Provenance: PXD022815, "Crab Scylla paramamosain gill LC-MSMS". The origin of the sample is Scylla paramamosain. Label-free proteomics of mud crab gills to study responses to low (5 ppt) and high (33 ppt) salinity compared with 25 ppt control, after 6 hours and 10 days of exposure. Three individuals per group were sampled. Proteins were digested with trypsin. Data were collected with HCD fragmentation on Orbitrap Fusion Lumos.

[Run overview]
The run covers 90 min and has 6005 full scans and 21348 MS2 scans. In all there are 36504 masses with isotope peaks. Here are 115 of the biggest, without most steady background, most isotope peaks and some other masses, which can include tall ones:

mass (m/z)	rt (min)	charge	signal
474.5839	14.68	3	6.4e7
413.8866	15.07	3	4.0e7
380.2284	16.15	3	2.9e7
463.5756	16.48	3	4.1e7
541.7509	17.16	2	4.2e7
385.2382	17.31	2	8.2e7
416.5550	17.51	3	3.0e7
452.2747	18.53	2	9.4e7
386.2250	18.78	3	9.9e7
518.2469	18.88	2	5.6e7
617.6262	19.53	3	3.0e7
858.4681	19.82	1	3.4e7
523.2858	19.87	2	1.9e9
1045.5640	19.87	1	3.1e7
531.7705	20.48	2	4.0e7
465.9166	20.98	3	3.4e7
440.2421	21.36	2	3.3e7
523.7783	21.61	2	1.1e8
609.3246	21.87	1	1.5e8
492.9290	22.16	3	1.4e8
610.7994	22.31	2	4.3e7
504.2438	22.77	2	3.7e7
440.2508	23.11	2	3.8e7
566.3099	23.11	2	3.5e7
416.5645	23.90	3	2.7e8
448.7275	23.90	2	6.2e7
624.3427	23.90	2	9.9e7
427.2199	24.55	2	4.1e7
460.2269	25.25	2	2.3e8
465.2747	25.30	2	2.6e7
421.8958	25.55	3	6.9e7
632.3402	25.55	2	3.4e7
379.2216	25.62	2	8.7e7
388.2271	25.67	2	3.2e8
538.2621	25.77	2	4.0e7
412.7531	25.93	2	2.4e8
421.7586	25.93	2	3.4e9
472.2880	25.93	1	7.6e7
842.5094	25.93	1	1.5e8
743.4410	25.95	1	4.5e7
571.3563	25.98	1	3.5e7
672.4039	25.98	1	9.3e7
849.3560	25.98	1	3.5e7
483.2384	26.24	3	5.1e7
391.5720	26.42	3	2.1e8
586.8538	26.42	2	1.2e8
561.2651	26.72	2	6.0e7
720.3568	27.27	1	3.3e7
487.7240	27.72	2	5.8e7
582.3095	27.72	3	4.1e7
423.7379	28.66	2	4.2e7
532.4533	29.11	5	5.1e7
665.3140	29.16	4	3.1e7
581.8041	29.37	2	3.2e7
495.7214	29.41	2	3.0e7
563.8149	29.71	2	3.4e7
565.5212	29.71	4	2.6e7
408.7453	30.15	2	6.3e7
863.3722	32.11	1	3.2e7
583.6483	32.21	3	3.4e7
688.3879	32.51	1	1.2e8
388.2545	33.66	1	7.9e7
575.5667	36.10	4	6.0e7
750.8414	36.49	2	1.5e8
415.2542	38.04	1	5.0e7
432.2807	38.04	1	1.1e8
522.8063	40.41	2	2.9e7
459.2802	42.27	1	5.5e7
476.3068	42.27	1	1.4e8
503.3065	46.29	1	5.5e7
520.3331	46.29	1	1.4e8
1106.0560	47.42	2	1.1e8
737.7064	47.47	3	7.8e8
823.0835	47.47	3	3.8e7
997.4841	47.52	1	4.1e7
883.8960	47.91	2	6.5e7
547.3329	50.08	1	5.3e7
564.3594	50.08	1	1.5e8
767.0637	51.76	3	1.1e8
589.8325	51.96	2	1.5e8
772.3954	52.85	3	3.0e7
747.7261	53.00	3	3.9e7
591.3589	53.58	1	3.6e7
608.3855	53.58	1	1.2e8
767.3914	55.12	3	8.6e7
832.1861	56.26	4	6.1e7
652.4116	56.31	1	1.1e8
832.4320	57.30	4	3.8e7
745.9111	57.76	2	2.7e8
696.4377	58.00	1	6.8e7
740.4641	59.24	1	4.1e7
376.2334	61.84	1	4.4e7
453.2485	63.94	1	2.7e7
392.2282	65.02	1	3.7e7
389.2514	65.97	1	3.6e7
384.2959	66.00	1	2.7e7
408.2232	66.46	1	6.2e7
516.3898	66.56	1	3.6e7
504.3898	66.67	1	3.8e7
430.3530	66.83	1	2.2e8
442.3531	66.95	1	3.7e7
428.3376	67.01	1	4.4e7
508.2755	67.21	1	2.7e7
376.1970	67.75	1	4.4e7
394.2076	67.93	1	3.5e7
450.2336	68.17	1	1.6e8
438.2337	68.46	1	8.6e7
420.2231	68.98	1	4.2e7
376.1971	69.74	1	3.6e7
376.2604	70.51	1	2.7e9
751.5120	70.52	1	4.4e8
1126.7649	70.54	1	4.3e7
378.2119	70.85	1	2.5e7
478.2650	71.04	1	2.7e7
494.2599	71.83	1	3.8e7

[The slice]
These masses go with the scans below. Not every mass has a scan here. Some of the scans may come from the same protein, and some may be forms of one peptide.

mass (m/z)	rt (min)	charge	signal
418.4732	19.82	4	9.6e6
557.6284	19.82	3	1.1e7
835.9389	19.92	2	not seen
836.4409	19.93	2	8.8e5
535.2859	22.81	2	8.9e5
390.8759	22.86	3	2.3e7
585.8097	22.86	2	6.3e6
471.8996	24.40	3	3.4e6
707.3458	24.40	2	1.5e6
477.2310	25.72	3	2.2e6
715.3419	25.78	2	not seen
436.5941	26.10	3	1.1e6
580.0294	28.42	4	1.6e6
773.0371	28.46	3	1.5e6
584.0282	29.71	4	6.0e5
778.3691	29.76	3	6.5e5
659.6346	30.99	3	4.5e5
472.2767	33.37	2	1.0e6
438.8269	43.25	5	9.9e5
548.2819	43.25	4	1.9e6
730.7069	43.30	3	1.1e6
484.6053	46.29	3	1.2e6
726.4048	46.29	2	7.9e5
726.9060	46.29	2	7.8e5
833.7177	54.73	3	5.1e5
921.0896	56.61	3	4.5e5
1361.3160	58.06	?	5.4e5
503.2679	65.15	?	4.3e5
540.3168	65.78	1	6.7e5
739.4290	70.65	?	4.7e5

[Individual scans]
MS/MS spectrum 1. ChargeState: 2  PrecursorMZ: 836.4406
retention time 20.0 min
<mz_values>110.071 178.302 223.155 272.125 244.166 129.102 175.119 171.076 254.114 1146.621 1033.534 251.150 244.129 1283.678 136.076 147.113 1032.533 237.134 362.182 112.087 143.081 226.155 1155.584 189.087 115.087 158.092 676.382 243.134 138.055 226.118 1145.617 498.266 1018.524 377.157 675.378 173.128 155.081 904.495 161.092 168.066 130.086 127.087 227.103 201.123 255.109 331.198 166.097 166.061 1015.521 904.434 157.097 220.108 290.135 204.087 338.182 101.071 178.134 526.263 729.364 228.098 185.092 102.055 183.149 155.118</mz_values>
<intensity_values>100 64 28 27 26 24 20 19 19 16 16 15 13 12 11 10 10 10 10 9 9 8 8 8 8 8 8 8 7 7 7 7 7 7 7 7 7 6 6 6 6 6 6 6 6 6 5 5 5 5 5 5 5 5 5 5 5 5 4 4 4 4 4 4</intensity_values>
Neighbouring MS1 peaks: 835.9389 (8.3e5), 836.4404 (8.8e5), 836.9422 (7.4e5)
Rank 1: TSTVHIELDRTSSPK at M+1 (prob. 99%)
From: Discoidal lipoprotein and beta-glucan binding protein (A0A7T1ND56)
Matched peaks: {"110.071": "immonium H", "272.125": "b3-H2O", "244.166": "y2", "129.102": "y1-H2O", "171.076": "b2-H2O", "1146.621": "y10 iso1", "1033.534": "y9 iso1", "147.113": "y1", "1032.533": "y9", "112.087": "immonium R-NH3", "226.155": "y2-H2O", "189.087": "b2", "676.382": "y6 iso1", "1145.617": "y10", "498.266": "a5", "675.378": "y6", "161.092": "a2", "130.086": "y1-NH3", "331.198": "y3", "290.135": "b3", "338.182": "int(TVH)", "526.263": "b5", "102.055": "immonium E"}

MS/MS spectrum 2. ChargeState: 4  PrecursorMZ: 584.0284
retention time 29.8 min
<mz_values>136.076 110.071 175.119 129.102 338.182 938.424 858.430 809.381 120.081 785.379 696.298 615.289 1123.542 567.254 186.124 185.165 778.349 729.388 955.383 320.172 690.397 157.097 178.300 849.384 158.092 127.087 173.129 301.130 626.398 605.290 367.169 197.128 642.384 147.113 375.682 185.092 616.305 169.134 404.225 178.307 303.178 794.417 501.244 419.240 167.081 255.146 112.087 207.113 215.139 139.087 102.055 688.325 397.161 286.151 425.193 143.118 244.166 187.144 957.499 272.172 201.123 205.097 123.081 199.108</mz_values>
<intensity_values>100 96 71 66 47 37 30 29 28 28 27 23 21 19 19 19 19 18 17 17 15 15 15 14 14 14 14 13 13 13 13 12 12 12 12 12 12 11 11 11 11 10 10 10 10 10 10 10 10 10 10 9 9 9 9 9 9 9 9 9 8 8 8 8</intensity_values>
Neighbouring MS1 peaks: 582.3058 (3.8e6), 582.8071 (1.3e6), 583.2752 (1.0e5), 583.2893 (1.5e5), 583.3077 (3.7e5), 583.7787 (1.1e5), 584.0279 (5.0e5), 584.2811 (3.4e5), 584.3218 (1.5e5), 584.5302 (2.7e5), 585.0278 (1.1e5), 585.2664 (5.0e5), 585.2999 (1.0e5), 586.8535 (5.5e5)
Rank 1: SLHYNYALTM[Oxidation]GKEIEM[Dioxidation]TQR (prob. 90%)
From: Discoidal lipoprotein and beta-glucan binding protein (A0A7T1ND56)
Matched peaks: {"136.076": "immonium Y", "110.071": "immonium H", "175.119": "y1", "338.182": "b3", "938.424": "y7", "809.381": "y6", "696.298": "y5", "615.289": "b5", "1123.542": "y9", "567.254": "y4", "186.124": "int(GK)", "778.349": "b6", "320.172": "b3-H2O", "849.384": "b7", "158.092": "y1-NH3", "173.129": "a2", "301.130": "int(HY)", "197.128": "int(LT-H2O)", "404.225": "y3", "303.178": "y2", "501.244": "b4", "112.087": "immonium R-NH3", "215.139": "int(LT)", "102.055": "immonium E", "286.151": "y2-NH3", "425.193": "b7 2+", "187.144": "int(LT-CO)", "201.123": "b2"}

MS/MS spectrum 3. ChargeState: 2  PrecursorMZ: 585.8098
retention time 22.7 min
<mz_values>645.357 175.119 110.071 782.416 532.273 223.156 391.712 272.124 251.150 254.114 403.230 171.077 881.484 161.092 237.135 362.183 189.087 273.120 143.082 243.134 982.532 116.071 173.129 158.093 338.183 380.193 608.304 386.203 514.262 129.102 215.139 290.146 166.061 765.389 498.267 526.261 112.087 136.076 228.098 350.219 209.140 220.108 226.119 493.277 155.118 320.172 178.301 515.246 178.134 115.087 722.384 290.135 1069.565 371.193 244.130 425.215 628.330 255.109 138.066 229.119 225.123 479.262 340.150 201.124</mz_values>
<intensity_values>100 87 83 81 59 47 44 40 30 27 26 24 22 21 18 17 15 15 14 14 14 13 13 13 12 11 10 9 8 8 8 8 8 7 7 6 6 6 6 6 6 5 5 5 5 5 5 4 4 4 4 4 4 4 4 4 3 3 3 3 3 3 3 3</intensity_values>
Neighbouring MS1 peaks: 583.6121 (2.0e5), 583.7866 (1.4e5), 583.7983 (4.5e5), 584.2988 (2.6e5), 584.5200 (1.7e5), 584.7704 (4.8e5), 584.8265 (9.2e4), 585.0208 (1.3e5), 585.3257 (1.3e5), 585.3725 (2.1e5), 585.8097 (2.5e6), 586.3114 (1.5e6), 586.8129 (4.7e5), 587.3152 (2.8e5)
Rank 1: TSTVHIELDR (prob. 99%)
From: Discoidal lipoprotein and beta-glucan binding protein (A0A7T1ND56)
Matched peaks: {"645.357": "y5", "175.119": "y1", "110.071": "immonium H", "782.416": "y6", "532.273": "y4", "223.156": "int(HI-CO)", "391.712": "y6 2+", "272.124": "b3-H2O", "251.150": "int(HI)", "403.230": "y3", "171.077": "b2-H2O", "161.092": "a2", "237.135": "int(VH)", "362.183": "int(HIE-H2O)", "189.087": "b2", "273.120": "y2-NH3", "243.134": "int(IE)", "982.532": "y8", "173.129": "int(TV-CO)", "158.093": "y1-NH3", "338.183": "int(TVH)", "380.193": "int(HIE)", "386.203": "y3-NH3", "514.262": "y4-H2O", "215.139": "int(IE-CO)", "290.146": "y2", "765.389": "y6-NH3", "498.267": "a5", "526.261": "b5", "112.087": "immonium R-NH3", "350.219": "int(VHI)", "209.140": "int(VH-CO)", "493.277": "int(HIEL)", "320.172": "int(TVH-H2O)", "515.246": "y4-NH3", "290.135": "b3", "1069.565": "y9", "371.193": "b4-H2O", "425.215": "int(STVH)", "628.330": "y5-NH3", "229.119": "int(LD)", "225.123": "int(IE-H2O)", "479.262": "int(VHIE)", "201.124": "int(TV)"}

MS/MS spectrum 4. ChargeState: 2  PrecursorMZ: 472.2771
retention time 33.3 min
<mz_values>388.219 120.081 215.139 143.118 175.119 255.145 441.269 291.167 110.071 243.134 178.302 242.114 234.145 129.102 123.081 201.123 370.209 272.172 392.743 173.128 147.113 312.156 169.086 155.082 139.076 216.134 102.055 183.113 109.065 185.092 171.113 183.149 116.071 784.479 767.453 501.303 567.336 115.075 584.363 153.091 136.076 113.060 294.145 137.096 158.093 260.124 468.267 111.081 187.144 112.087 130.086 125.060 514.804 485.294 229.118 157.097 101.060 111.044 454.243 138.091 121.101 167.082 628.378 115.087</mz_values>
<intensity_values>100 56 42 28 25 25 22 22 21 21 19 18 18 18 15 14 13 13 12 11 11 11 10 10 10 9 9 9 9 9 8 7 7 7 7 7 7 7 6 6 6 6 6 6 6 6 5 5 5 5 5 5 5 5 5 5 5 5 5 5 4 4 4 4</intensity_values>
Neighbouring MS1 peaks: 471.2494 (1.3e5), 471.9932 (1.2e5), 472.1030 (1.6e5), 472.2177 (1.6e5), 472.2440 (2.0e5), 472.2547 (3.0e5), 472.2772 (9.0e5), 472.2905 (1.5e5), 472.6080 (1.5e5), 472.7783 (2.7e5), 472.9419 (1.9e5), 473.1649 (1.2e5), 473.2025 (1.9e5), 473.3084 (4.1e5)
Rank 1: IEVTLPGSK (prob. 99%)
From: Discoidal lipoprotein and beta-glucan binding protein (A0A7T1ND56)
Matched peaks: {"388.219": "y4", "215.139": "a2", "291.167": "y3", "243.134": "b2", "242.114": "int(PGS)", "234.145": "y2", "129.102": "y1-H2O", "370.209": "y4-H2O", "147.113": "y1", "216.134": "y2-H2O", "102.055": "immonium E", "501.303": "y5", "130.086": "y1-NH3"}

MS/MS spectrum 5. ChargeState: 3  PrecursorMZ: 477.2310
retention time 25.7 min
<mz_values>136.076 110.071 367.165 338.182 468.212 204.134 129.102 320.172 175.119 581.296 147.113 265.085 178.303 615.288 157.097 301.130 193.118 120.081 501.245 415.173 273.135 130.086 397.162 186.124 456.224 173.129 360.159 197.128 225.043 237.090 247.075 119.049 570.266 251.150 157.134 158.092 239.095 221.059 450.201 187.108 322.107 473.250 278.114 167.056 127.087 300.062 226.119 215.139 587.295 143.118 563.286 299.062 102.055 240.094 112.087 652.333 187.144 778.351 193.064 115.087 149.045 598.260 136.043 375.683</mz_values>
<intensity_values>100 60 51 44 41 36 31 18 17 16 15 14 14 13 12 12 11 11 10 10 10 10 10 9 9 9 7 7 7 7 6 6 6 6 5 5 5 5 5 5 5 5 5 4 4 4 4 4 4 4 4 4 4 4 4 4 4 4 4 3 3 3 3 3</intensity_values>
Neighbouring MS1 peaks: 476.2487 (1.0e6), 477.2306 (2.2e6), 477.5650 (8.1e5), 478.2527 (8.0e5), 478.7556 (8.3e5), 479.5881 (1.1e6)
Compared with scan 2, the neutral mass is about 903.41 Da lighter. Shared peaks include scan 2's b3, b4, b5 and b6.
Rank 1: SLHYNYALTM[Dioxidation]GK (prob. 90%)
From: Discoidal lipoprotein and beta-glucan binding protein (A0A7T1ND56)
Matched peaks: {"136.076": "immonium Y", "110.071": "immonium H", "367.165": "y3", "338.182": "b3", "468.212": "y4", "204.134": "y2", "129.102": "y1-H2O", "320.172": "b3-H2O", "581.296": "y5", "147.113": "y1", "265.085": "int(TM[Dioxidation])", "615.288": "b5", "301.130": "int(HY)", "501.245": "b4", "415.173": "int(HYN)", "273.135": "int(HY-CO)", "130.086": "y1-NH3", "186.124": "y2-H2O", "173.129": "a2", "197.128": "int(LT-H2O)", "237.090": "int(TM[Dioxidation]-CO)", "247.075": "int(TM[Dioxidation]-H2O)", "251.150": "int(LH)", "221.059": "int(M[Dioxidation]G)", "450.201": "y4-H2O", "187.108": "y2-NH3", "322.107": "int(TM[Dioxidation]G)", "473.250": "a4", "278.114": "int(YN)", "215.139": "int(LT)", "587.295": "a5", "563.286": "y5-H2O", "652.333": "y6", "187.144": "int(LT-CO)", "778.351": "b6", "193.064": "int(M[Dioxidation]G-CO)", "598.260": "b5-NH3"}

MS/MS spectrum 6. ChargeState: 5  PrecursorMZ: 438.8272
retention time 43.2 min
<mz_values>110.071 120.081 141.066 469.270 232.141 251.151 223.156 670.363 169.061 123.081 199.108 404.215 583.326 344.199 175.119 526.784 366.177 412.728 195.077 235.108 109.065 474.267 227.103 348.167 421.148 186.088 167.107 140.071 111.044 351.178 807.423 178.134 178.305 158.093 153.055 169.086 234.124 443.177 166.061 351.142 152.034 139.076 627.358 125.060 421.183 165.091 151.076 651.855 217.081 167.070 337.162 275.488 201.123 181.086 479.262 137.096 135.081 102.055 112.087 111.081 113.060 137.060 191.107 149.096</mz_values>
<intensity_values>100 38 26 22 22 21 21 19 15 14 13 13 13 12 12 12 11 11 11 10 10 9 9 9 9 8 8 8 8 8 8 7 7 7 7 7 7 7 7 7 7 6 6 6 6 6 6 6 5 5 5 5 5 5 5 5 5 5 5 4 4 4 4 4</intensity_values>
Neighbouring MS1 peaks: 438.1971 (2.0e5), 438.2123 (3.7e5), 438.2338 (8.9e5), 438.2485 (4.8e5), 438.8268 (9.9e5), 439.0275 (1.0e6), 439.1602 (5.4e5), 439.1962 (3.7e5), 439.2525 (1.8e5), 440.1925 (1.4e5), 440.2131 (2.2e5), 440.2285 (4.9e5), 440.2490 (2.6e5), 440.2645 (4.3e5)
Rank 1: ANPETDFLHLDIHGRLEGR (prob. 99%)
From: Discoidal lipoprotein and beta-glucan binding protein (A0A7T1ND56)
Matched peaks: {"110.071": "immonium H", "120.081": "immonium F", "469.270": "y8 2+", "232.141": "y2", "251.151": "int(LH)", "223.156": "int(LH-CO)", "670.363": "y6-NH3", "169.061": "b2-NH3", "199.108": "int(PE-CO)", "404.215": "y7-NH3 2+", "583.326": "y10 2+", "344.199": "y6 2+", "175.119": "y1", "526.784": "y9 2+", "366.177": "int(HLD)", "412.728": "y7 2+", "474.267": "y4", "227.103": "int(PE)", "186.088": "b2", "807.423": "y7-NH3", "158.093": "a2", "443.177": "int(PETD)", "651.855": "y11 2+", "217.081": "int(TD)", "275.488": "y7 3+", "479.262": "int(LHLD)", "102.055": "immonium E", "112.087": "immonium R-NH3"}

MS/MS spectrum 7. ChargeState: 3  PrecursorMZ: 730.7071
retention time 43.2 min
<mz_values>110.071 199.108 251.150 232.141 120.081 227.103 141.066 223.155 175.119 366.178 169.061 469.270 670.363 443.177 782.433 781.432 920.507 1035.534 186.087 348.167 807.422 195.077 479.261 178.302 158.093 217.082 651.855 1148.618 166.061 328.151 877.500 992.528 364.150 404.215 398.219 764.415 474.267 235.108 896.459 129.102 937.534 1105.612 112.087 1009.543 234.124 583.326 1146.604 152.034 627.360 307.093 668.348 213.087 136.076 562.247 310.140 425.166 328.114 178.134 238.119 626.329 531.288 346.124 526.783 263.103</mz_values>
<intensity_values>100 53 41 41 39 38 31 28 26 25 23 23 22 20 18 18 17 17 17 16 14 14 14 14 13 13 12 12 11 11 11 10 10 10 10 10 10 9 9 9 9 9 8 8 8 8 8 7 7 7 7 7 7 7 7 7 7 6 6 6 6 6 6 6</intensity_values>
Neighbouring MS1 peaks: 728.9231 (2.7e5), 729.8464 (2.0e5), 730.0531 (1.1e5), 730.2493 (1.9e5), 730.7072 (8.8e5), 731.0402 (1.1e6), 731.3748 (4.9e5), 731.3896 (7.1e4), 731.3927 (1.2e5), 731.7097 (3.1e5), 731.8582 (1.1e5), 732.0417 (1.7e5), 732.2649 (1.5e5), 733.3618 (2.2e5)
Same neutral mass as scan 6, at another charge and at about the same time. The peaks in common include that scan's b2, y1, y2, y4, y8 2+, y9 2+, y10 2+ and y11 2+.
Rank 1: ANPETDFLHLDIHGRLEGR (prob. 90%)
From: Discoidal lipoprotein and beta-glucan binding protein (A0A7T1ND56)
Matched peaks: {"110.071": "immonium H", "199.108": "int(PE-CO)", "251.150": "int(LH)", "232.141": "y2", "120.081": "immonium F", "227.103": "int(PE)", "223.155": "int(LH-CO)", "175.119": "y1", "366.178": "int(HLD)", "169.061": "b2-NH3", "469.270": "y8 2+", "670.363": "y6-NH3", "443.177": "int(PETD)", "920.507": "y8-NH3", "1035.534": "y9-NH3", "186.087": "b2", "807.422": "y7-NH3", "479.261": "int(LHLD)", "158.093": "a2", "217.082": "int(TD)", "651.855": "y11 2+", "1148.618": "y10-NH3", "328.151": "int(PET)", "364.150": "int(TDF)", "404.215": "y7-NH3 2+", "398.219": "int(FLH)", "474.267": "y4", "235.108": "int(DF-CO)", "937.534": "y8", "112.087": "immonium R-NH3", "583.326": "y10 2+", "310.140": "int(PET-H2O)", "328.114": "int(ETD-H2O)", "346.124": "int(ETD)", "526.783": "y9 2+", "263.103": "int(DF)"}

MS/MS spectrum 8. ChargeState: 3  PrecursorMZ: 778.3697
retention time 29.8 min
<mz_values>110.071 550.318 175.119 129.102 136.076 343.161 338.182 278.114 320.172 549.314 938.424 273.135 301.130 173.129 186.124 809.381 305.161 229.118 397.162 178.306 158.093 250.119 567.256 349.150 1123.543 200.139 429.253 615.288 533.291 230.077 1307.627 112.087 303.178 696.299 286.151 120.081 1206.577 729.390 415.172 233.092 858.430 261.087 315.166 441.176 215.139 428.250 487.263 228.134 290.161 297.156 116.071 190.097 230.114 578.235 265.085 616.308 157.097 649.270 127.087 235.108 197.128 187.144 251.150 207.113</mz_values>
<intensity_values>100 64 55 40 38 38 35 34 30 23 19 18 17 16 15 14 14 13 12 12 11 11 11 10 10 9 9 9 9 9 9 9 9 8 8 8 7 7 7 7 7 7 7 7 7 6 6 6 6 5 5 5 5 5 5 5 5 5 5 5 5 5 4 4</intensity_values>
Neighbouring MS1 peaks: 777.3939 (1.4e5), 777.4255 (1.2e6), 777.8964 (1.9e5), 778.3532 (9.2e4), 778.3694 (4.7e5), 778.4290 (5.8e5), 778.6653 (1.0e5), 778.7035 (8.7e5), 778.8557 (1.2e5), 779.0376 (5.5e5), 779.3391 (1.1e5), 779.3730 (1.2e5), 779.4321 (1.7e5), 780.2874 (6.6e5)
The same neutral mass as scan 2, at another charge and at about the same time. Recurring here: that scan's b5, y1, y2, y4, y5, y6, y7 and y9.
Rank 1: SLHYNYALTM[Oxidation]GKEIEM[Dioxidation]TQR (prob. 85%)
From: Discoidal lipoprotein and beta-glucan binding protein (A0A7T1ND56)
Matched peaks: {"110.071": "immonium H", "175.119": "y1", "136.076": "immonium Y", "338.182": "b3", "278.114": "int(YN)", "320.172": "b3-H2O", "938.424": "y7", "273.135": "int(HY-CO)", "301.130": "int(HY)", "173.129": "a2", "186.124": "int(GK)", "809.381": "y6", "158.093": "y1-NH3", "250.119": "int(YN-CO)", "567.256": "y4", "349.150": "int(NYA)", "1123.543": "y9", "615.288": "b5", "1307.627": "y11-CH4SO", "112.087": "immonium R-NH3", "303.178": "y2", "696.299": "y5", "286.151": "y2-NH3", "1206.577": "y10-CH4SO", "415.172": "int(HYN)", "315.166": "int(GKE)", "441.176": "int(YNY)", "215.139": "int(LT)", "428.250": "int(GKEI)", "297.156": "int(GKE-H2O)", "230.114": "int(TQ)", "578.235": "int(HYNY)", "265.085": "int(M[Dioxidation]T)", "235.108": "int(YA)", "197.128": "int(LT-H2O)", "187.144": "int(LT-CO)", "251.150": "int(LH)", "207.113": "int(YA-CO)"}

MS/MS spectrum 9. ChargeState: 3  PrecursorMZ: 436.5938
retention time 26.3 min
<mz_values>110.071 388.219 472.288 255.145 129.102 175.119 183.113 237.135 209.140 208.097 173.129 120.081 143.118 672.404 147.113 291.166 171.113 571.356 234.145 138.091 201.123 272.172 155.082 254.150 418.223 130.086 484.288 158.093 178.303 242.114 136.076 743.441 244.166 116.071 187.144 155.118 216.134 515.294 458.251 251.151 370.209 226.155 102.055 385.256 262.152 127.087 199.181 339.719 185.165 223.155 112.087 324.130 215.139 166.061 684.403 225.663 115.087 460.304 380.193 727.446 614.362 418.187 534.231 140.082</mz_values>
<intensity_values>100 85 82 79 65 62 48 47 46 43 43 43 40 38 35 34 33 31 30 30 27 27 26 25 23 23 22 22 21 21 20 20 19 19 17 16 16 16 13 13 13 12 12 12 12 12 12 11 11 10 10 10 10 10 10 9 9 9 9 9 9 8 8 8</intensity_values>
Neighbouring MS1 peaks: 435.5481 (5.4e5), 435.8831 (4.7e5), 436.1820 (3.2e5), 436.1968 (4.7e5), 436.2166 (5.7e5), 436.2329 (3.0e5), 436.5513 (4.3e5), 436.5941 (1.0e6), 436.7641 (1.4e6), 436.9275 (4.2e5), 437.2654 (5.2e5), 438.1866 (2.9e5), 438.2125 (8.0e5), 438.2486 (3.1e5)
Compared with scan 4, the neutral mass is about 364.22 Da heavier. Recurring here: that scan's y1, y2, y3 and y4.
Rank 1: HVKIEVTLPGSK (prob. 99%)
From: Discoidal lipoprotein and beta-glucan binding protein (A0A7T1ND56)
Matched peaks: {"110.071": "immonium H", "388.219": "y4", "129.102": "y1-H2O", "237.135": "b2", "209.140": "a2", "147.113": "y1", "291.166": "y3", "234.145": "y2", "130.086": "y1-NH3", "242.114": "int(PGS)", "216.134": "y2-H2O", "370.209": "y4-H2O", "102.055": "immonium E", "460.304": "b4-H2O"}

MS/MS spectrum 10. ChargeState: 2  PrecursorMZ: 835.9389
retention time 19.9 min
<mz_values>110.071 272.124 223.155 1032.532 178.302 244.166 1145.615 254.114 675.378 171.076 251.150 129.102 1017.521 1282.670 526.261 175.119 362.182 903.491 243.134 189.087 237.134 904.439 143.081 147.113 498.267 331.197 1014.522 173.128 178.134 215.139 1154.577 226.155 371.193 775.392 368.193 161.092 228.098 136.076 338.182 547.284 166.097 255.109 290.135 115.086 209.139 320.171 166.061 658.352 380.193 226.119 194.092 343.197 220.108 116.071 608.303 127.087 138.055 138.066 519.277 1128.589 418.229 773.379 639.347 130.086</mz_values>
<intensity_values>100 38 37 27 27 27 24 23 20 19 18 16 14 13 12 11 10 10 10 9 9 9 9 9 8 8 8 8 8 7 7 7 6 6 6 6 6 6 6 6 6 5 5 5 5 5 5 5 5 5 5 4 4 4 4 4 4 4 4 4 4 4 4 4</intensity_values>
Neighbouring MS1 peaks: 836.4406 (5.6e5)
Relative to scan 3, this peptide measures about 500.26 Da heavier. Shared peaks include that scan's b2, b3 and b5. Shifted by that mass: scan 3's y1 to 675.378 (y6 here), y3 to 903.491 (y8 here), y4 to 1032.532 (y9 here), y5 to 1145.615 (y10 here), y6 to 1282.670 (y11 here).
Rank 1: TSTVHIELDRTSSPK (prob. 99%)
From: Discoidal lipoprotein and beta-glucan binding protein (A0A7T1ND56)
Matched peaks: {"110.071": "immonium H", "272.124": "b3-H2O", "223.155": "int(HI-CO)", "1032.532": "y9", "244.166": "y2", "1145.615": "y10", "675.378": "y6", "171.076": "b2-H2O", "251.150": "int(HI)", "129.102": "y1-H2O", "1282.670": "y11", "526.261": "b5", "362.182": "int(HIE-H2O)", "903.491": "y8", "243.134": "int(IE)", "189.087": "b2", "237.134": "int(VH)", "147.113": "y1", "498.267": "a5", "331.197": "y3", "1014.522": "y9-H2O", "215.139": "int(IE-CO)", "226.155": "y2-H2O", "371.193": "b4-H2O", "161.092": "a2", "338.182": "int(TVH)", "290.135": "b3", "209.139": "int(VH-CO)", "320.171": "int(TVH-H2O)", "658.352": "y6-NH3", "380.193": "int(HIE)", "519.277": "y5", "1128.589": "y10-NH3", "418.229": "y4", "773.379": "y7-NH3", "639.347": "b6", "130.086": "y1-NH3"}

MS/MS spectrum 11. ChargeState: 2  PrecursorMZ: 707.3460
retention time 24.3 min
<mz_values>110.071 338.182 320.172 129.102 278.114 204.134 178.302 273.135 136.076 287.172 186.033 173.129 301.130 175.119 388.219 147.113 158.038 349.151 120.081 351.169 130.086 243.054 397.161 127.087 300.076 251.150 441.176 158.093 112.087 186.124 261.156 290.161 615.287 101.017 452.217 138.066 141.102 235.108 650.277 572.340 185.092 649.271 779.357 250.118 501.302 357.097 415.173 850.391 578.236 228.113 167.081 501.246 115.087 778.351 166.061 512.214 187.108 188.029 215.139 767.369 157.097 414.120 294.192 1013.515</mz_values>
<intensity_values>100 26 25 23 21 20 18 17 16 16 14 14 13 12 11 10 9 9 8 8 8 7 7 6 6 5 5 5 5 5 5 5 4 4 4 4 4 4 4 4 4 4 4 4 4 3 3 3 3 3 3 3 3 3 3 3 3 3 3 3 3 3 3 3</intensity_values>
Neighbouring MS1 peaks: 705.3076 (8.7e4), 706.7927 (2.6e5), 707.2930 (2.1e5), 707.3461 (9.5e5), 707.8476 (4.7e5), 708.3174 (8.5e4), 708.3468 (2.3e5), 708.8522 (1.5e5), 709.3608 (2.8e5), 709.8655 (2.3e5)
Against scan 5, the neutral mass is about 15.99 Da lighter. Shared peaks include scan 5's b3, b4, b5, b6, y1 and y2. Moved by the same mass: that scan's y3 to 351.169, y4 to 452.217.
Rank 1: SLHYNYALTM[Oxidation]GK (prob. 99%)
From: Discoidal lipoprotein and beta-glucan binding protein (A0A7T1ND56)
Matched peaks: {"110.071": "immonium H", "338.182": "b3", "320.172": "b3-H2O", "129.102": "y1-H2O", "278.114": "int(YN)", "204.134": "y2", "273.135": "int(HY-CO)", "136.076": "immonium Y", "287.172": "y3-CH4SO", "173.129": "a2", "301.130": "int(HY)", "388.219": "y4-CH4SO", "147.113": "y1", "349.151": "int(NYA)", "351.169": "y3", "130.086": "y1-NH3", "251.150": "int(LH)", "441.176": "int(YNY)", "186.124": "y2-H2O", "615.287": "b5", "452.217": "y4", "235.108": "int(YA)", "572.340": "y6-CH4SO", "250.118": "int(YN-CO)", "501.302": "y5-CH4SO", "415.173": "int(HYN)", "578.236": "int(HYNY)", "501.246": "b4", "778.351": "b6", "512.214": "int(YNYA)", "187.108": "y2-NH3", "215.139": "int(LT)"}

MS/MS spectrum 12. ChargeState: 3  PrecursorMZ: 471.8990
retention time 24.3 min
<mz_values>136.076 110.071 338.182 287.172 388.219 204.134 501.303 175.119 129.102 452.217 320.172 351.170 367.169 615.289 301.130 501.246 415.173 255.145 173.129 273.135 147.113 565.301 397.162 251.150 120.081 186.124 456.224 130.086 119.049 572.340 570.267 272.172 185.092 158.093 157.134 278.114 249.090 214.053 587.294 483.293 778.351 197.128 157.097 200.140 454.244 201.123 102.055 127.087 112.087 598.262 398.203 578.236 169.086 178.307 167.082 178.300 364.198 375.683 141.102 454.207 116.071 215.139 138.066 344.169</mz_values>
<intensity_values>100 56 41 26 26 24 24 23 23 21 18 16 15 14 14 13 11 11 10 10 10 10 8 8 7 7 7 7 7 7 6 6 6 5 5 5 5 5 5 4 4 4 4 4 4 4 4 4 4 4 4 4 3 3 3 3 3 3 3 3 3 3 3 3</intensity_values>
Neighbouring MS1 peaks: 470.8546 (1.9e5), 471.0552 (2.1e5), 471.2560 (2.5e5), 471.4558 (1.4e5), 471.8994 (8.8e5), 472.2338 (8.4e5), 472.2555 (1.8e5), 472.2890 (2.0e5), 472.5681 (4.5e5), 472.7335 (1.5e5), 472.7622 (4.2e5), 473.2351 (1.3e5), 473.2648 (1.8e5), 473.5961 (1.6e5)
Same neutral mass as scan 11, in a different charge state and at about the same time. Recurring here: scan 11's b3, b4, b5, b6, y1, y2, y3 and y4.
Rank 1: SLHYNYALTM[Oxidation]GK (prob. 99%)
From: Discoidal lipoprotein and beta-glucan binding protein (A0A7T1ND56)
Matched peaks: {"136.076": "immonium Y", "110.071": "immonium H", "338.182": "b3", "287.172": "y3-CH4SO", "388.219": "y4-CH4SO", "204.134": "y2", "501.303": "y5-CH4SO", "129.102": "y1-H2O", "452.217": "y4", "320.172": "b3-H2O", "351.170": "y3", "615.289": "b5", "301.130": "int(HY)", "501.246": "b4", "415.173": "int(HYN)", "173.129": "a2", "273.135": "int(HY-CO)", "147.113": "y1", "565.301": "y5", "251.150": "int(LH)", "186.124": "y2-H2O", "130.086": "y1-NH3", "572.340": "y6-CH4SO", "278.114": "int(YN)", "249.090": "int(TM[Oxidation])", "587.294": "a5", "778.351": "b6", "197.128": "int(LT-H2O)", "201.123": "b2", "598.262": "b5-NH3", "578.236": "int(HYNY)", "215.139": "int(LT)"}

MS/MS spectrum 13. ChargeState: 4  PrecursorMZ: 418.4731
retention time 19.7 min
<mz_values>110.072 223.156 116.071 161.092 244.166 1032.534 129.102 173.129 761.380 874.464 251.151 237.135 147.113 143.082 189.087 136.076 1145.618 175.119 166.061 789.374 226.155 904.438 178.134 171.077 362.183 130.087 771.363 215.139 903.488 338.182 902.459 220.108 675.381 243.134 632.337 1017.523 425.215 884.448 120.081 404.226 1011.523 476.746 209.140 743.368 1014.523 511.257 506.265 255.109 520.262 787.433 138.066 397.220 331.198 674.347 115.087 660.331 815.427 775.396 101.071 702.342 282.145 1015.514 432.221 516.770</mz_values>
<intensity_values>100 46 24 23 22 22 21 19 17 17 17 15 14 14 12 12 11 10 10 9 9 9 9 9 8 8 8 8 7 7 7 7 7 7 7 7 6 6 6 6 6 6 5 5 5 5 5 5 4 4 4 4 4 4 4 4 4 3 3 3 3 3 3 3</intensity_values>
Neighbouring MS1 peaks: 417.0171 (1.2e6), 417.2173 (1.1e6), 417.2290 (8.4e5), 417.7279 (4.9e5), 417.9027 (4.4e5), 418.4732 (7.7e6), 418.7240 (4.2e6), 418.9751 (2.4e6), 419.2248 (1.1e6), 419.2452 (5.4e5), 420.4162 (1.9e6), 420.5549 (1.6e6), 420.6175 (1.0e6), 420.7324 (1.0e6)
Same neutral mass as scan 10, in a different charge state and at about the same time. Shared peaks include scan 10's b2, y1, y2, y3, y6, y8, y9 and y10.
Rank 1: TSTVHIELDRTSSPK (prob. 99%)
From: Discoidal lipoprotein and beta-glucan binding protein (A0A7T1ND56)
Matched peaks: {"110.072": "immonium H", "161.092": "a2", "244.166": "y2", "1032.534": "y9", "129.102": "y1-H2O", "147.113": "y1", "189.087": "b2", "1145.618": "y10", "226.155": "y2-H2O", "171.077": "b2-H2O", "130.087": "y1-NH3", "903.488": "y8", "338.182": "int(TVH)", "675.381": "y6", "425.215": "int(STVH)", "1014.523": "y9-H2O", "331.198": "y3", "1015.514": "y9-NH3", "432.221": "int(RTSS)", "516.770": "y9 2+"}

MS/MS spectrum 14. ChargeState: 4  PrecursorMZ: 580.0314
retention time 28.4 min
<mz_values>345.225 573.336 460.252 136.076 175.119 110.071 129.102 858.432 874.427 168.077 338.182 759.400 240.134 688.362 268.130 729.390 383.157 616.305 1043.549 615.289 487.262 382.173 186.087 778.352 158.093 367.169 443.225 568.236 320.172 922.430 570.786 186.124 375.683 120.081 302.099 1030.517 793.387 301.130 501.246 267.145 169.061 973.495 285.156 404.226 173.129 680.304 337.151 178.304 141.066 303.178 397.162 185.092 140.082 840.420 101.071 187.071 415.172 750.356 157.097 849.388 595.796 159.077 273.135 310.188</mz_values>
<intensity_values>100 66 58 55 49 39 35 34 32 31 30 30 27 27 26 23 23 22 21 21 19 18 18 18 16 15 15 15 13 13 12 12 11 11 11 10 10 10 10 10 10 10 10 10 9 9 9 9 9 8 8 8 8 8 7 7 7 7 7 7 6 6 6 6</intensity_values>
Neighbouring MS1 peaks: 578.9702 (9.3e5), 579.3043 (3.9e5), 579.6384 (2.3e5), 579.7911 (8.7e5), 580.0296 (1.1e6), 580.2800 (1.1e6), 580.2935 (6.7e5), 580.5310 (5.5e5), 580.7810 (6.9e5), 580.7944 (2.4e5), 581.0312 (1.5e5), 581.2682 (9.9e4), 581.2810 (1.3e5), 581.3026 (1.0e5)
Against scan 2, the neutral mass is about 15.99 Da lighter. The peaks in common include scan 2's b3, b4, b5, b6, b7, y1, y2 and y3. Moved by the same mass: scan 2's y5 to 680.304, y6 to 793.387, y7 to 922.430.
Rank 1: SLHYNYALTM[Oxidation]GKEIEM[Oxidation]TQR (prob. 99%)
From: Discoidal lipoprotein and beta-glucan binding protein (A0A7T1ND56)
Matched peaks: {"136.076": "immonium Y", "175.119": "y1", "110.071": "immonium H", "858.432": "y7-CH4SO", "338.182": "b3", "729.390": "y6-CH4SO", "616.305": "y5-CH4SO", "1043.549": "y9-CH4SO", "615.289": "b5", "487.262": "y4-CH4SO", "778.352": "b6", "158.093": "y1-NH3", "320.172": "b3-H2O", "922.430": "y7", "793.387": "y6", "501.246": "b4", "404.226": "y3", "173.129": "a2", "680.304": "y5", "303.178": "y2", "101.071": "immonium Q", "415.172": "int(HYN)", "750.356": "a6", "849.388": "b7", "310.188": "a3"}

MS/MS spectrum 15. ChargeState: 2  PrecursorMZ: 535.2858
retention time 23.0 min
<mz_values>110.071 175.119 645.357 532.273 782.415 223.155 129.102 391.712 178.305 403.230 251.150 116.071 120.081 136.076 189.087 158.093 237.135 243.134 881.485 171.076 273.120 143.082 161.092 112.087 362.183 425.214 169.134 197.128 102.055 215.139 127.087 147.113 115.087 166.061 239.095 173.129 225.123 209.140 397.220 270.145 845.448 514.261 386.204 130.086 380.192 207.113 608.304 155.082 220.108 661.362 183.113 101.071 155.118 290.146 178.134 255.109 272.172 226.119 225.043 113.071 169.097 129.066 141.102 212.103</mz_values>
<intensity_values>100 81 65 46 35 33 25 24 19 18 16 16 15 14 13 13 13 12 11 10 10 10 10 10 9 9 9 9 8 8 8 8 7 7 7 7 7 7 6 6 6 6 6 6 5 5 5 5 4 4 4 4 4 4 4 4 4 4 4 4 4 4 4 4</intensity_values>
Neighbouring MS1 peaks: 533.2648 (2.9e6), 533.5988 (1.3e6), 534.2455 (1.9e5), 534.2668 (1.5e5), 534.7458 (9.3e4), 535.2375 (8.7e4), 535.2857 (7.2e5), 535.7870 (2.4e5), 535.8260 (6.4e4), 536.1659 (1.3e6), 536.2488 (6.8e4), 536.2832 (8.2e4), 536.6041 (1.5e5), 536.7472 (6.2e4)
Compared with scan 3, the neutral mass is about 101.05 Da lighter. Shared peaks include that scan's y1, y2, y3, y4, y5, y6 and y6 2+. Moved by the same mass: scan 3's b3 to 189.087 (b2 here), b5 to 425.214 (b4 here), y8 to 881.485 (y7 here).
Rank 1: STVHIELDR (prob. 99%)
From: Discoidal lipoprotein and beta-glucan binding protein (A0A7T1ND56)
Matched peaks: {"110.071": "immonium H", "175.119": "y1", "645.357": "y5", "532.273": "y4", "782.415": "y6", "223.155": "int(HI-CO)", "391.712": "y6 2+", "403.230": "y3", "251.150": "int(HI)", "189.087": "b2", "158.093": "y1-NH3", "237.135": "int(VH)", "243.134": "int(IE)", "881.485": "y7", "171.076": "b2-H2O", "273.120": "y2-NH3", "161.092": "a2", "112.087": "immonium R-NH3", "362.183": "int(HIE-H2O)", "425.214": "b4", "102.055": "immonium E", "215.139": "int(IE-CO)", "225.123": "int(IE-H2O)", "209.140": "int(VH-CO)", "397.220": "a4", "270.145": "b3-H2O", "514.261": "y4-H2O", "386.204": "y3-NH3", "380.192": "int(HIE)", "290.146": "y2"}

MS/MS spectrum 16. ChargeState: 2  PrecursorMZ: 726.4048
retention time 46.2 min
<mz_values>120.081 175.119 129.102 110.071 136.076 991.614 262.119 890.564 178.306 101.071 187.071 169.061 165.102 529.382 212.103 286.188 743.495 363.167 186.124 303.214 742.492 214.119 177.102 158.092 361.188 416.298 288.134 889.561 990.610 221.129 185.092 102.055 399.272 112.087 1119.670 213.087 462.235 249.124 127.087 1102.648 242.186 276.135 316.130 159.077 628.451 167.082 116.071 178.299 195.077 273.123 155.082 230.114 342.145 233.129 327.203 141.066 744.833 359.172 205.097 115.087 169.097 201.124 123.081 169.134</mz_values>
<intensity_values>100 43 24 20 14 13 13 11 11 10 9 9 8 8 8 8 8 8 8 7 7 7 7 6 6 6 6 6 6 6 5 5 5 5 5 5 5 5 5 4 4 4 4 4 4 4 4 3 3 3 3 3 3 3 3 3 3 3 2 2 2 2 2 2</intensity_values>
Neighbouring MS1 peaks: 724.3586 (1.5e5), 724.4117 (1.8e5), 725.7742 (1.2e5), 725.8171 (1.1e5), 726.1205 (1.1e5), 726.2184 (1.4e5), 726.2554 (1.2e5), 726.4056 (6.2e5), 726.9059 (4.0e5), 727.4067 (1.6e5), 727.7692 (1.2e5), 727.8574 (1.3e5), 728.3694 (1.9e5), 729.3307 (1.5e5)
Rank 1: EGFQTFNVILKR (prob. 99%)
From: Discoidal lipoprotein and beta-glucan binding protein (A0A7T1ND56)
Matched peaks: {"120.081": "immonium F", "175.119": "y1", "262.119": "int(FN)", "101.071": "immonium Q", "187.071": "b2", "169.061": "b2-H2O", "529.382": "y4", "212.103": "int(QT-H2O)", "286.188": "y2-NH3", "363.167": "int(TFN)", "186.124": "int(NV-CO)", "303.214": "y2", "742.492": "y6", "214.119": "int(NV)", "177.102": "int(GF-CO)", "158.092": "y1-NH3", "361.188": "int(FNV)", "416.298": "y3", "889.561": "y7", "990.610": "y8", "221.129": "int(TF-CO)", "102.055": "a1", "399.272": "y3-NH3", "112.087": "immonium R-NH3", "462.235": "int(TFNV)", "249.124": "int(TF)", "242.186": "int(LK)", "276.135": "int(FQ)", "316.130": "b3-H2O", "159.077": "a2", "628.451": "y5", "230.114": "int(QT)", "327.203": "int(NVI)", "205.097": "int(GF)"}

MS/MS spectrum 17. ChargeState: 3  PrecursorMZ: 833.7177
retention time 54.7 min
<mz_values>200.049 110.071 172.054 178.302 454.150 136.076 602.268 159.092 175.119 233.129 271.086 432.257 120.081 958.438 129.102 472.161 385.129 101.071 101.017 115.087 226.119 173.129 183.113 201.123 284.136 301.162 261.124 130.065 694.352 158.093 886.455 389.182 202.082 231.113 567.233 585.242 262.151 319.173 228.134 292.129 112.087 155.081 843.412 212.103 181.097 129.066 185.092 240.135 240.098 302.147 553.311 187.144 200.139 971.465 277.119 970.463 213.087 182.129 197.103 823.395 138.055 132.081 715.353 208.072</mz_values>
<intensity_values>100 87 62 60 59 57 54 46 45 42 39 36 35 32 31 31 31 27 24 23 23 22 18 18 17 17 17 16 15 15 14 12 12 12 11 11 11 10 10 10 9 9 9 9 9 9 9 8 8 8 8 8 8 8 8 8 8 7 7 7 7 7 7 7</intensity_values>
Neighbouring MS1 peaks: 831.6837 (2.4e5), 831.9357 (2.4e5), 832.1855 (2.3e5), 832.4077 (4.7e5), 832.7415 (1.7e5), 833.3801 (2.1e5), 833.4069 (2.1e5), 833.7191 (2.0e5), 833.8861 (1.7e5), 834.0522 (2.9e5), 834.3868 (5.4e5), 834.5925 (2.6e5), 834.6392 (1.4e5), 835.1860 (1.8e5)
Rank 1: SGRWDIQDPQQAM[Oxidation]FEFDLSGR (prob. 95%)
From: Discoidal lipoprotein and beta-glucan binding protein (A0A7T1ND56)
Matched peaks: {"602.268": "b5", "159.092": "immonium W", "175.119": "y1", "432.257": "y4", "120.081": "immonium F", "958.438": "b8", "101.071": "immonium Q", "284.136": "b3-NH3", "301.162": "b3", "694.352": "y6", "158.093": "y1-NH3", "585.242": "b5-NH3", "319.173": "y3", "112.087": "immonium R-NH3", "843.412": "b7", "302.147": "y3-NH3", "971.465": "y8 iso1", "970.463": "y8", "823.395": "y7", "715.353": "b6"}

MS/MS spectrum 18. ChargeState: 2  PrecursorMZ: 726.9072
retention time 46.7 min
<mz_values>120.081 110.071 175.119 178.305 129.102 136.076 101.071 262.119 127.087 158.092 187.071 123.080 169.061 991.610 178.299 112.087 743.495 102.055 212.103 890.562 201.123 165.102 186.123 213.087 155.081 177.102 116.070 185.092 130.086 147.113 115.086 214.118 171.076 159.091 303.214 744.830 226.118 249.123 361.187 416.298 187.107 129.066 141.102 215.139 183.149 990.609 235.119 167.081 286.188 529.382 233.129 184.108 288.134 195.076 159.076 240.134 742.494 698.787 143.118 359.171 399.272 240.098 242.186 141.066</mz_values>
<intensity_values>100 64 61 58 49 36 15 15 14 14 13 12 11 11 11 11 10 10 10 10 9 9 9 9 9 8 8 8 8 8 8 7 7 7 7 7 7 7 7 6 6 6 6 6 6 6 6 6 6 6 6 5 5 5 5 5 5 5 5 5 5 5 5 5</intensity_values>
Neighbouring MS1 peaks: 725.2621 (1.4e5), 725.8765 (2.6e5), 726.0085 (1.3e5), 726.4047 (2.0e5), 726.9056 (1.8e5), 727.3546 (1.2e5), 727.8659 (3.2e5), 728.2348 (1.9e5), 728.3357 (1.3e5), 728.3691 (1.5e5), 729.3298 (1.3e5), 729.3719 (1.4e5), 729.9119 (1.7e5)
Rank 1: EGFQTFNVILKR at M+1 (prob. 99%)
From: Discoidal lipoprotein and beta-glucan binding protein (A0A7T1ND56)
Matched peaks: {"120.081": "immonium F", "175.119": "y1", "101.071": "immonium Q", "158.092": "y1-NH3", "187.071": "b2", "169.061": "b2-H2O", "991.610": "y8 iso1", "112.087": "immonium R-NH3", "743.495": "y6 iso1", "102.055": "a1", "303.214": "y2", "361.187": "int(FNV)", "416.298": "y3", "990.609": "y8", "286.188": "y2-NH3", "529.382": "y4", "159.076": "a2", "742.494": "y6", "399.272": "y3-NH3"}

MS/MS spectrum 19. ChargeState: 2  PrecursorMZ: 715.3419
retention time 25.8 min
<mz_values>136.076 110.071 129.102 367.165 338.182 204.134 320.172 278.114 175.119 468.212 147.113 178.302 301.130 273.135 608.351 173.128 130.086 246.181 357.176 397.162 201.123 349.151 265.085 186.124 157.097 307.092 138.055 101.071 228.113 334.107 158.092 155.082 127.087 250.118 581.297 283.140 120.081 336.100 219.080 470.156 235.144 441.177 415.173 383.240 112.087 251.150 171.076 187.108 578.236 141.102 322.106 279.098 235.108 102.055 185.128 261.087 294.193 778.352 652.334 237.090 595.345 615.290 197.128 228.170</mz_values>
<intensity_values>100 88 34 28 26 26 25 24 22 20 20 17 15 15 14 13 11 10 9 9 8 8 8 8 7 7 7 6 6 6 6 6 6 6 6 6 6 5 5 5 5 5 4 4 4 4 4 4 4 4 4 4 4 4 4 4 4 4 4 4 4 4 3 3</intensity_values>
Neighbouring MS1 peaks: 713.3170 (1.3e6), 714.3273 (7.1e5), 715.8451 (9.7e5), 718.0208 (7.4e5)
Same neutral mass as scan 5, at another charge and at about the same time. The peaks in common include scan 5's b5, b6, y1, y2, y3, y4, y5 and y6.
Rank 1: SLHYNYALTM[Dioxidation]GK (prob. 90%)
From: Discoidal lipoprotein and beta-glucan binding protein (A0A7T1ND56)
Matched peaks: {"136.076": "immonium Y", "110.071": "immonium H", "129.102": "y1-H2O", "367.165": "y3", "338.182": "b3", "204.134": "y2", "320.172": "b3-H2O", "278.114": "int(YN)", "468.212": "y4", "147.113": "y1", "301.130": "int(HY)", "273.135": "int(HY-CO)", "173.128": "a2", "130.086": "y1-NH3", "201.123": "b2", "349.151": "int(NYA)", "265.085": "int(TM[Dioxidation])", "186.124": "y2-H2O", "250.118": "int(YN-CO)", "581.297": "y5", "441.177": "int(YNY)", "415.173": "int(HYN)", "251.150": "int(LH)", "187.108": "y2-NH3", "578.236": "int(HYNY)", "322.106": "int(TM[Dioxidation]G)", "235.108": "int(YA)", "185.128": "int(AL)", "778.352": "b6", "652.334": "y6", "237.090": "int(TM[Dioxidation]-CO)", "615.290": "b5"}

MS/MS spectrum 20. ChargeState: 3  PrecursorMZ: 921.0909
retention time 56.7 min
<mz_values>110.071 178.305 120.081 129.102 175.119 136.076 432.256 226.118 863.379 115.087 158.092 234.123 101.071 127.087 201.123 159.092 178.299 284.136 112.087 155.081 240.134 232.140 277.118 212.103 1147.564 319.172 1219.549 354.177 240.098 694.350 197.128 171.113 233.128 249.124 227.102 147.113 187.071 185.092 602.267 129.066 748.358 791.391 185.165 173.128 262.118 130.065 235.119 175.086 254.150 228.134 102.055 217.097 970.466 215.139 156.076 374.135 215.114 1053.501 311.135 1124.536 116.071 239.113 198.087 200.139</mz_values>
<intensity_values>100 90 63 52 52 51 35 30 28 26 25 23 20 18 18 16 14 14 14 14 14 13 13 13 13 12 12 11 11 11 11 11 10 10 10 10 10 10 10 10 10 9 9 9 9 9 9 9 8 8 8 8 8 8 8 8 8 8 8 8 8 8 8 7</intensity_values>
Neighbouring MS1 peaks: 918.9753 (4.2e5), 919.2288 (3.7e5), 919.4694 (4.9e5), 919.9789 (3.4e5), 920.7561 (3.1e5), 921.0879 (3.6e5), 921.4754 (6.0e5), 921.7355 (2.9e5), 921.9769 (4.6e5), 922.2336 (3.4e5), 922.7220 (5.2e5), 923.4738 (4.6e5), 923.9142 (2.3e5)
Rank 1: NFSGRWDIQDPQQAM[Oxidation]FEFDLSGR at M+1 (prob. 90%)
From: Discoidal lipoprotein and beta-glucan binding protein (A0A7T1ND56)
Matched peaks: {"120.081": "immonium F", "175.119": "y1", "432.256": "y4", "863.379": "b7", "158.092": "y1-NH3", "234.123": "a2", "101.071": "immonium Q", "159.092": "immonium W", "112.087": "immonium R-NH3", "232.140": "y2", "319.172": "y3", "1219.549": "b10", "354.177": "int(PQQ)", "694.350": "y6", "748.358": "b6", "262.118": "b2", "102.055": "immonium E", "970.466": "y8", "215.114": "y2-NH3", "1053.501": "y9-CH4SO", "1124.536": "y10-CH4SO"}

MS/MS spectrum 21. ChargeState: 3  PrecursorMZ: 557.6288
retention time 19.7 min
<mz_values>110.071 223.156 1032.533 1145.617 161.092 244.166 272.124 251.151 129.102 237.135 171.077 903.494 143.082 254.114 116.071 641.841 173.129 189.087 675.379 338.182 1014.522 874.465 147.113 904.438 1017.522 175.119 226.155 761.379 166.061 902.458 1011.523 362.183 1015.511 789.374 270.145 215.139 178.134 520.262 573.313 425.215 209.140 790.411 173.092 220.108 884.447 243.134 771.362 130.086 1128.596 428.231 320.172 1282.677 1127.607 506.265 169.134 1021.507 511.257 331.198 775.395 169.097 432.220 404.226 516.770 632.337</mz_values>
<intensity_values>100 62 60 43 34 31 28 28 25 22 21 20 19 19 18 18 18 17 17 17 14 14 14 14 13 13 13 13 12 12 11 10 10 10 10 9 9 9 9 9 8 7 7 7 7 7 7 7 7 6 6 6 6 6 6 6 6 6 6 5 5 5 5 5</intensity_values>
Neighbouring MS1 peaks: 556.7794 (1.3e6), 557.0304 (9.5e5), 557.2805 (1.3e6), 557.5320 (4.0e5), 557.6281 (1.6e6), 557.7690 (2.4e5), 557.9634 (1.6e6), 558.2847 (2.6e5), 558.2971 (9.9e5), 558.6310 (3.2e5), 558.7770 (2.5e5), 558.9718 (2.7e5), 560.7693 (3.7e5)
Same neutral mass as scan 13, at another charge and at about the same time. Shared peaks include that scan's y1, y2, y3, y6, y8, y9, y9 2+ and y10.
Rank 1: TSTVHIELDRTSSPK (prob. 99%)
From: Discoidal lipoprotein and beta-glucan binding protein (A0A7T1ND56)
Matched peaks: {"110.071": "immonium H", "223.156": "int(HI-CO)", "1032.533": "y9", "1145.617": "y10", "161.092": "a2", "244.166": "y2", "272.124": "b3-H2O", "251.151": "int(HI)", "129.102": "y1-H2O", "237.135": "int(VH)", "171.077": "b2-H2O", "903.494": "y8", "641.841": "y11 2+", "189.087": "b2", "675.379": "y6", "338.182": "int(TVH)", "1014.522": "y9-H2O", "147.113": "y1", "226.155": "y2-H2O", "1015.511": "y9-NH3", "215.139": "int(IE-CO)", "573.313": "y10 2+", "425.215": "int(STVH)", "209.140": "int(VH-CO)", "790.411": "y7", "243.134": "int(IE)", "130.086": "y1-NH3", "1128.596": "y10-NH3", "320.172": "int(TVH-H2O)", "1282.677": "y11", "1127.607": "y10-H2O", "331.198": "y3", "432.220": "int(RTSS)", "516.770": "y9 2+"}

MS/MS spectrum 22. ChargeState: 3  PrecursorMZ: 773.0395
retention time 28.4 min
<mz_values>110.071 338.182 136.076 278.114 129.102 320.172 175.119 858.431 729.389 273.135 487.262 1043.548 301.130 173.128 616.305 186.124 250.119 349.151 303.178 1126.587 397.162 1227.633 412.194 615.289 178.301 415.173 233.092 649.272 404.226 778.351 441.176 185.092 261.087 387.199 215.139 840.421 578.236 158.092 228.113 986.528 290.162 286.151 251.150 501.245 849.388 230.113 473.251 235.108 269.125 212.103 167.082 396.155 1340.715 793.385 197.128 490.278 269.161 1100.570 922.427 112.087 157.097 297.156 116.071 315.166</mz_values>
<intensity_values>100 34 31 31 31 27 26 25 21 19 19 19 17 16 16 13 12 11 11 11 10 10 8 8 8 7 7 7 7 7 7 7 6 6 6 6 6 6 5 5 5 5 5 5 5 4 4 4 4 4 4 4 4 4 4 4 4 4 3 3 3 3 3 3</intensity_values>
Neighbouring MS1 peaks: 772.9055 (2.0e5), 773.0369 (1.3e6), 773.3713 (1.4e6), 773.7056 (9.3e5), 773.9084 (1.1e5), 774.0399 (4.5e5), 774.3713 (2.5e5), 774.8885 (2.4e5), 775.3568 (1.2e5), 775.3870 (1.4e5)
Same neutral mass as scan 14, in a different charge state and at about the same time. Recurring here: scan 14's b5, b6, b7, y1, y2, y3, y6 and y7.
Rank 1: SLHYNYALTM[Oxidation]GKEIEM[Oxidation]TQR (prob. 99%)
From: Discoidal lipoprotein and beta-glucan binding protein (A0A7T1ND56)
Matched peaks: {"110.071": "immonium H", "338.182": "b3", "136.076": "immonium Y", "278.114": "int(YN)", "320.172": "b3-H2O", "175.119": "y1", "858.431": "y7-CH4SO", "729.389": "y6-CH4SO", "273.135": "int(HY-CO)", "487.262": "y4-CH4SO", "1043.548": "y9-CH4SO", "301.130": "int(HY)", "173.128": "a2", "616.305": "y5-CH4SO", "186.124": "int(GK)", "250.119": "int(YN-CO)", "349.151": "int(NYA)", "303.178": "y2", "615.289": "b5", "415.173": "int(HYN)", "404.226": "y3", "778.351": "b6", "441.176": "int(YNY)", "387.199": "y3-NH3", "215.139": "int(LT)", "578.236": "int(HYNY)", "158.092": "y1-NH3", "986.528": "y8-CH4SO", "286.151": "y2-NH3", "251.150": "int(LH)", "501.245": "b4", "849.388": "b7", "230.113": "int(TQ)", "473.251": "a4", "235.108": "int(YA)", "212.103": "int(TQ-H2O)", "793.385": "y6", "197.128": "int(LT-H2O)", "922.427": "y7", "112.087": "immonium R-NH3", "297.156": "int(GKE-H2O)", "315.166": "int(GKE)"}

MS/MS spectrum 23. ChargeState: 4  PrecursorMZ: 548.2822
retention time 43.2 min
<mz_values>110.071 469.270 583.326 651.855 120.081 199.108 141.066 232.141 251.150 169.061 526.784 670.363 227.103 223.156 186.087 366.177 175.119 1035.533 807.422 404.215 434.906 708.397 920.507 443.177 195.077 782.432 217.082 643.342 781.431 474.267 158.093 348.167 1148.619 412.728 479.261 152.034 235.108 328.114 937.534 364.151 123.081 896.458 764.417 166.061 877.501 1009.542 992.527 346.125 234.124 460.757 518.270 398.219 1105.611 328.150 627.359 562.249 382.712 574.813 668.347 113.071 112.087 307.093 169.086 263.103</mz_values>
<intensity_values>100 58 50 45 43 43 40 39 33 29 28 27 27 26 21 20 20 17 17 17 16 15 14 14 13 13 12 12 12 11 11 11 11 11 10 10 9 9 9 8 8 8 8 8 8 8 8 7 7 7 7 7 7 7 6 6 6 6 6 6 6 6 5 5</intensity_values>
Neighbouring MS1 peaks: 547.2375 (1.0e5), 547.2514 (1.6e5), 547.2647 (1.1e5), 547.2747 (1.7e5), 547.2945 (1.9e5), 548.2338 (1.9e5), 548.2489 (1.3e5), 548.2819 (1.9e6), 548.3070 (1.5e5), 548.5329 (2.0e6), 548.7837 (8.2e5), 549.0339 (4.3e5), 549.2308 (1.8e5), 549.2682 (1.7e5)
The same neutral mass as scan 6, in a different charge state and at about the same time. Recurring here: scan 6's y1, y2, y4, y7 2+, y8 2+, y9 2+, y10 2+ and y11 2+.
Rank 1: ANPETDFLHLDIHGRLEGR (prob. 99%)
From: Discoidal lipoprotein and beta-glucan binding protein (A0A7T1ND56)
Matched peaks: {"110.071": "immonium H", "469.270": "y8 2+", "583.326": "y10 2+", "651.855": "y11 2+", "120.081": "immonium F", "199.108": "int(PE-CO)", "232.141": "y2", "251.150": "int(LH)", "169.061": "b2-NH3", "526.784": "y9 2+", "670.363": "y6-NH3", "227.103": "int(PE)", "223.156": "int(LH-CO)", "186.087": "b2", "366.177": "int(HLD)", "175.119": "y1", "1035.533": "y9-NH3", "807.422": "y7-NH3", "404.215": "y7-NH3 2+", "434.906": "y11 3+", "708.397": "y12 2+", "920.507": "y8-NH3", "443.177": "int(PETD)", "217.082": "int(TD)", "643.342": "y11-NH3 2+", "474.267": "y4", "158.093": "a2", "1148.619": "y10-NH3", "412.728": "y7 2+", "479.261": "int(LHLD)", "235.108": "int(DF-CO)", "328.114": "int(ETD-H2O)", "937.534": "y8", "364.151": "int(TDF)", "346.125": "int(ETD)", "460.757": "y8-NH3 2+", "518.270": "y9-NH3 2+", "398.219": "int(FLH)", "328.150": "int(PET)", "574.813": "y10-NH3 2+", "112.087": "immonium R-NH3", "263.103": "int(DF)"}

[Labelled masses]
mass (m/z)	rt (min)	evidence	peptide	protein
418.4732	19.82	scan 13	TSTVHIELDRTSSPK	Discoidal lipoprotein and beta-glucan binding protein (A0A7T1ND56)
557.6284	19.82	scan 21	TSTVHIELDRTSSPK	Discoidal lipoprotein and beta-glucan binding protein (A0A7T1ND56)
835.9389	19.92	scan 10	TSTVHIELDRTSSPK	Discoidal lipoprotein and beta-glucan binding protein (A0A7T1ND56)
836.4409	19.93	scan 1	TSTVHIELDRTSSPK at M+1	Discoidal lipoprotein and beta-glucan binding protein (A0A7T1ND56)
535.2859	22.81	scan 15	STVHIELDR	Discoidal lipoprotein and beta-glucan binding protein (A0A7T1ND56)
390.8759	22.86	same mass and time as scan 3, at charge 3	TSTVHIELDR	Discoidal lipoprotein and beta-glucan binding protein (A0A7T1ND56)
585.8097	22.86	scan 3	TSTVHIELDR	Discoidal lipoprotein and beta-glucan binding protein (A0A7T1ND56)
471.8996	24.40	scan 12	SLHYNYALTM[Oxidation]GK	Discoidal lipoprotein and beta-glucan binding protein (A0A7T1ND56)
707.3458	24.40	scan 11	SLHYNYALTM[Oxidation]GK	Discoidal lipoprotein and beta-glucan binding protein (A0A7T1ND56)
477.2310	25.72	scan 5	SLHYNYALTM[Dioxidation]GK	Discoidal lipoprotein and beta-glucan binding protein (A0A7T1ND56)
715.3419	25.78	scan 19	SLHYNYALTM[Dioxidation]GK	Discoidal lipoprotein and beta-glucan binding protein (A0A7T1ND56)
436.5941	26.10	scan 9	HVKIEVTLPGSK	Discoidal lipoprotein and beta-glucan binding protein (A0A7T1ND56)
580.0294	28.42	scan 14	SLHYNYALTM[Oxidation]GKEIEM[Oxidation]TQR	Discoidal lipoprotein and beta-glucan binding protein (A0A7T1ND56)
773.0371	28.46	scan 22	SLHYNYALTM[Oxidation]GKEIEM[Oxidation]TQR	Discoidal lipoprotein and beta-glucan binding protein (A0A7T1ND56)
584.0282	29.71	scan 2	SLHYNYALTM[Oxidation]GKEIEM[Dioxidation]TQR	Discoidal lipoprotein and beta-glucan binding protein (A0A7T1ND56)
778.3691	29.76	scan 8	SLHYNYALTM[Oxidation]GKEIEM[Dioxidation]TQR	Discoidal lipoprotein and beta-glucan binding protein (A0A7T1ND56)
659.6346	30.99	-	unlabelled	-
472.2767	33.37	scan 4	IEVTLPGSK	Discoidal lipoprotein and beta-glucan binding protein (A0A7T1ND56)
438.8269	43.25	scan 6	ANPETDFLHLDIHGRLEGR	Discoidal lipoprotein and beta-glucan binding protein (A0A7T1ND56)
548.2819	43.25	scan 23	ANPETDFLHLDIHGRLEGR	Discoidal lipoprotein and beta-glucan binding protein (A0A7T1ND56)
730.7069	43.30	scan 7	ANPETDFLHLDIHGRLEGR	Discoidal lipoprotein and beta-glucan binding protein (A0A7T1ND56)
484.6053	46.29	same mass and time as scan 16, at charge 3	EGFQTFNVILKR	Discoidal lipoprotein and beta-glucan binding protein (A0A7T1ND56)
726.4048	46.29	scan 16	EGFQTFNVILKR	Discoidal lipoprotein and beta-glucan binding protein (A0A7T1ND56)
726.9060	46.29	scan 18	EGFQTFNVILKR at M+1	Discoidal lipoprotein and beta-glucan binding protein (A0A7T1ND56)
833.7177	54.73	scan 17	SGRWDIQDPQQAM[Oxidation]FEFDLSGR	Discoidal lipoprotein and beta-glucan binding protein (A0A7T1ND56)
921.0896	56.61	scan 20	NFSGRWDIQDPQQAM[Oxidation]FEFDLSGR at M+1	Discoidal lipoprotein and beta-glucan binding protein (A0A7T1ND56)
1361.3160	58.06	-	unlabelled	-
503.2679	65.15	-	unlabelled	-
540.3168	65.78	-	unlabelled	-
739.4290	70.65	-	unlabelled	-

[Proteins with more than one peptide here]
- Scans 1, 2, 3, 4, 5, 6, 7, 8, 9, 10, 11, 12, 13, 14, 15, 16, 17, 18, 19, 20, 21, 22 and 23: 11 peptides of Discoidal lipoprotein and beta-glucan binding protein (A0A7T1ND56). These scans cover residues 3204-3222, 3237-3255, 3264-3275, 3318-3344 and 3380-3402 of its 4831 residues.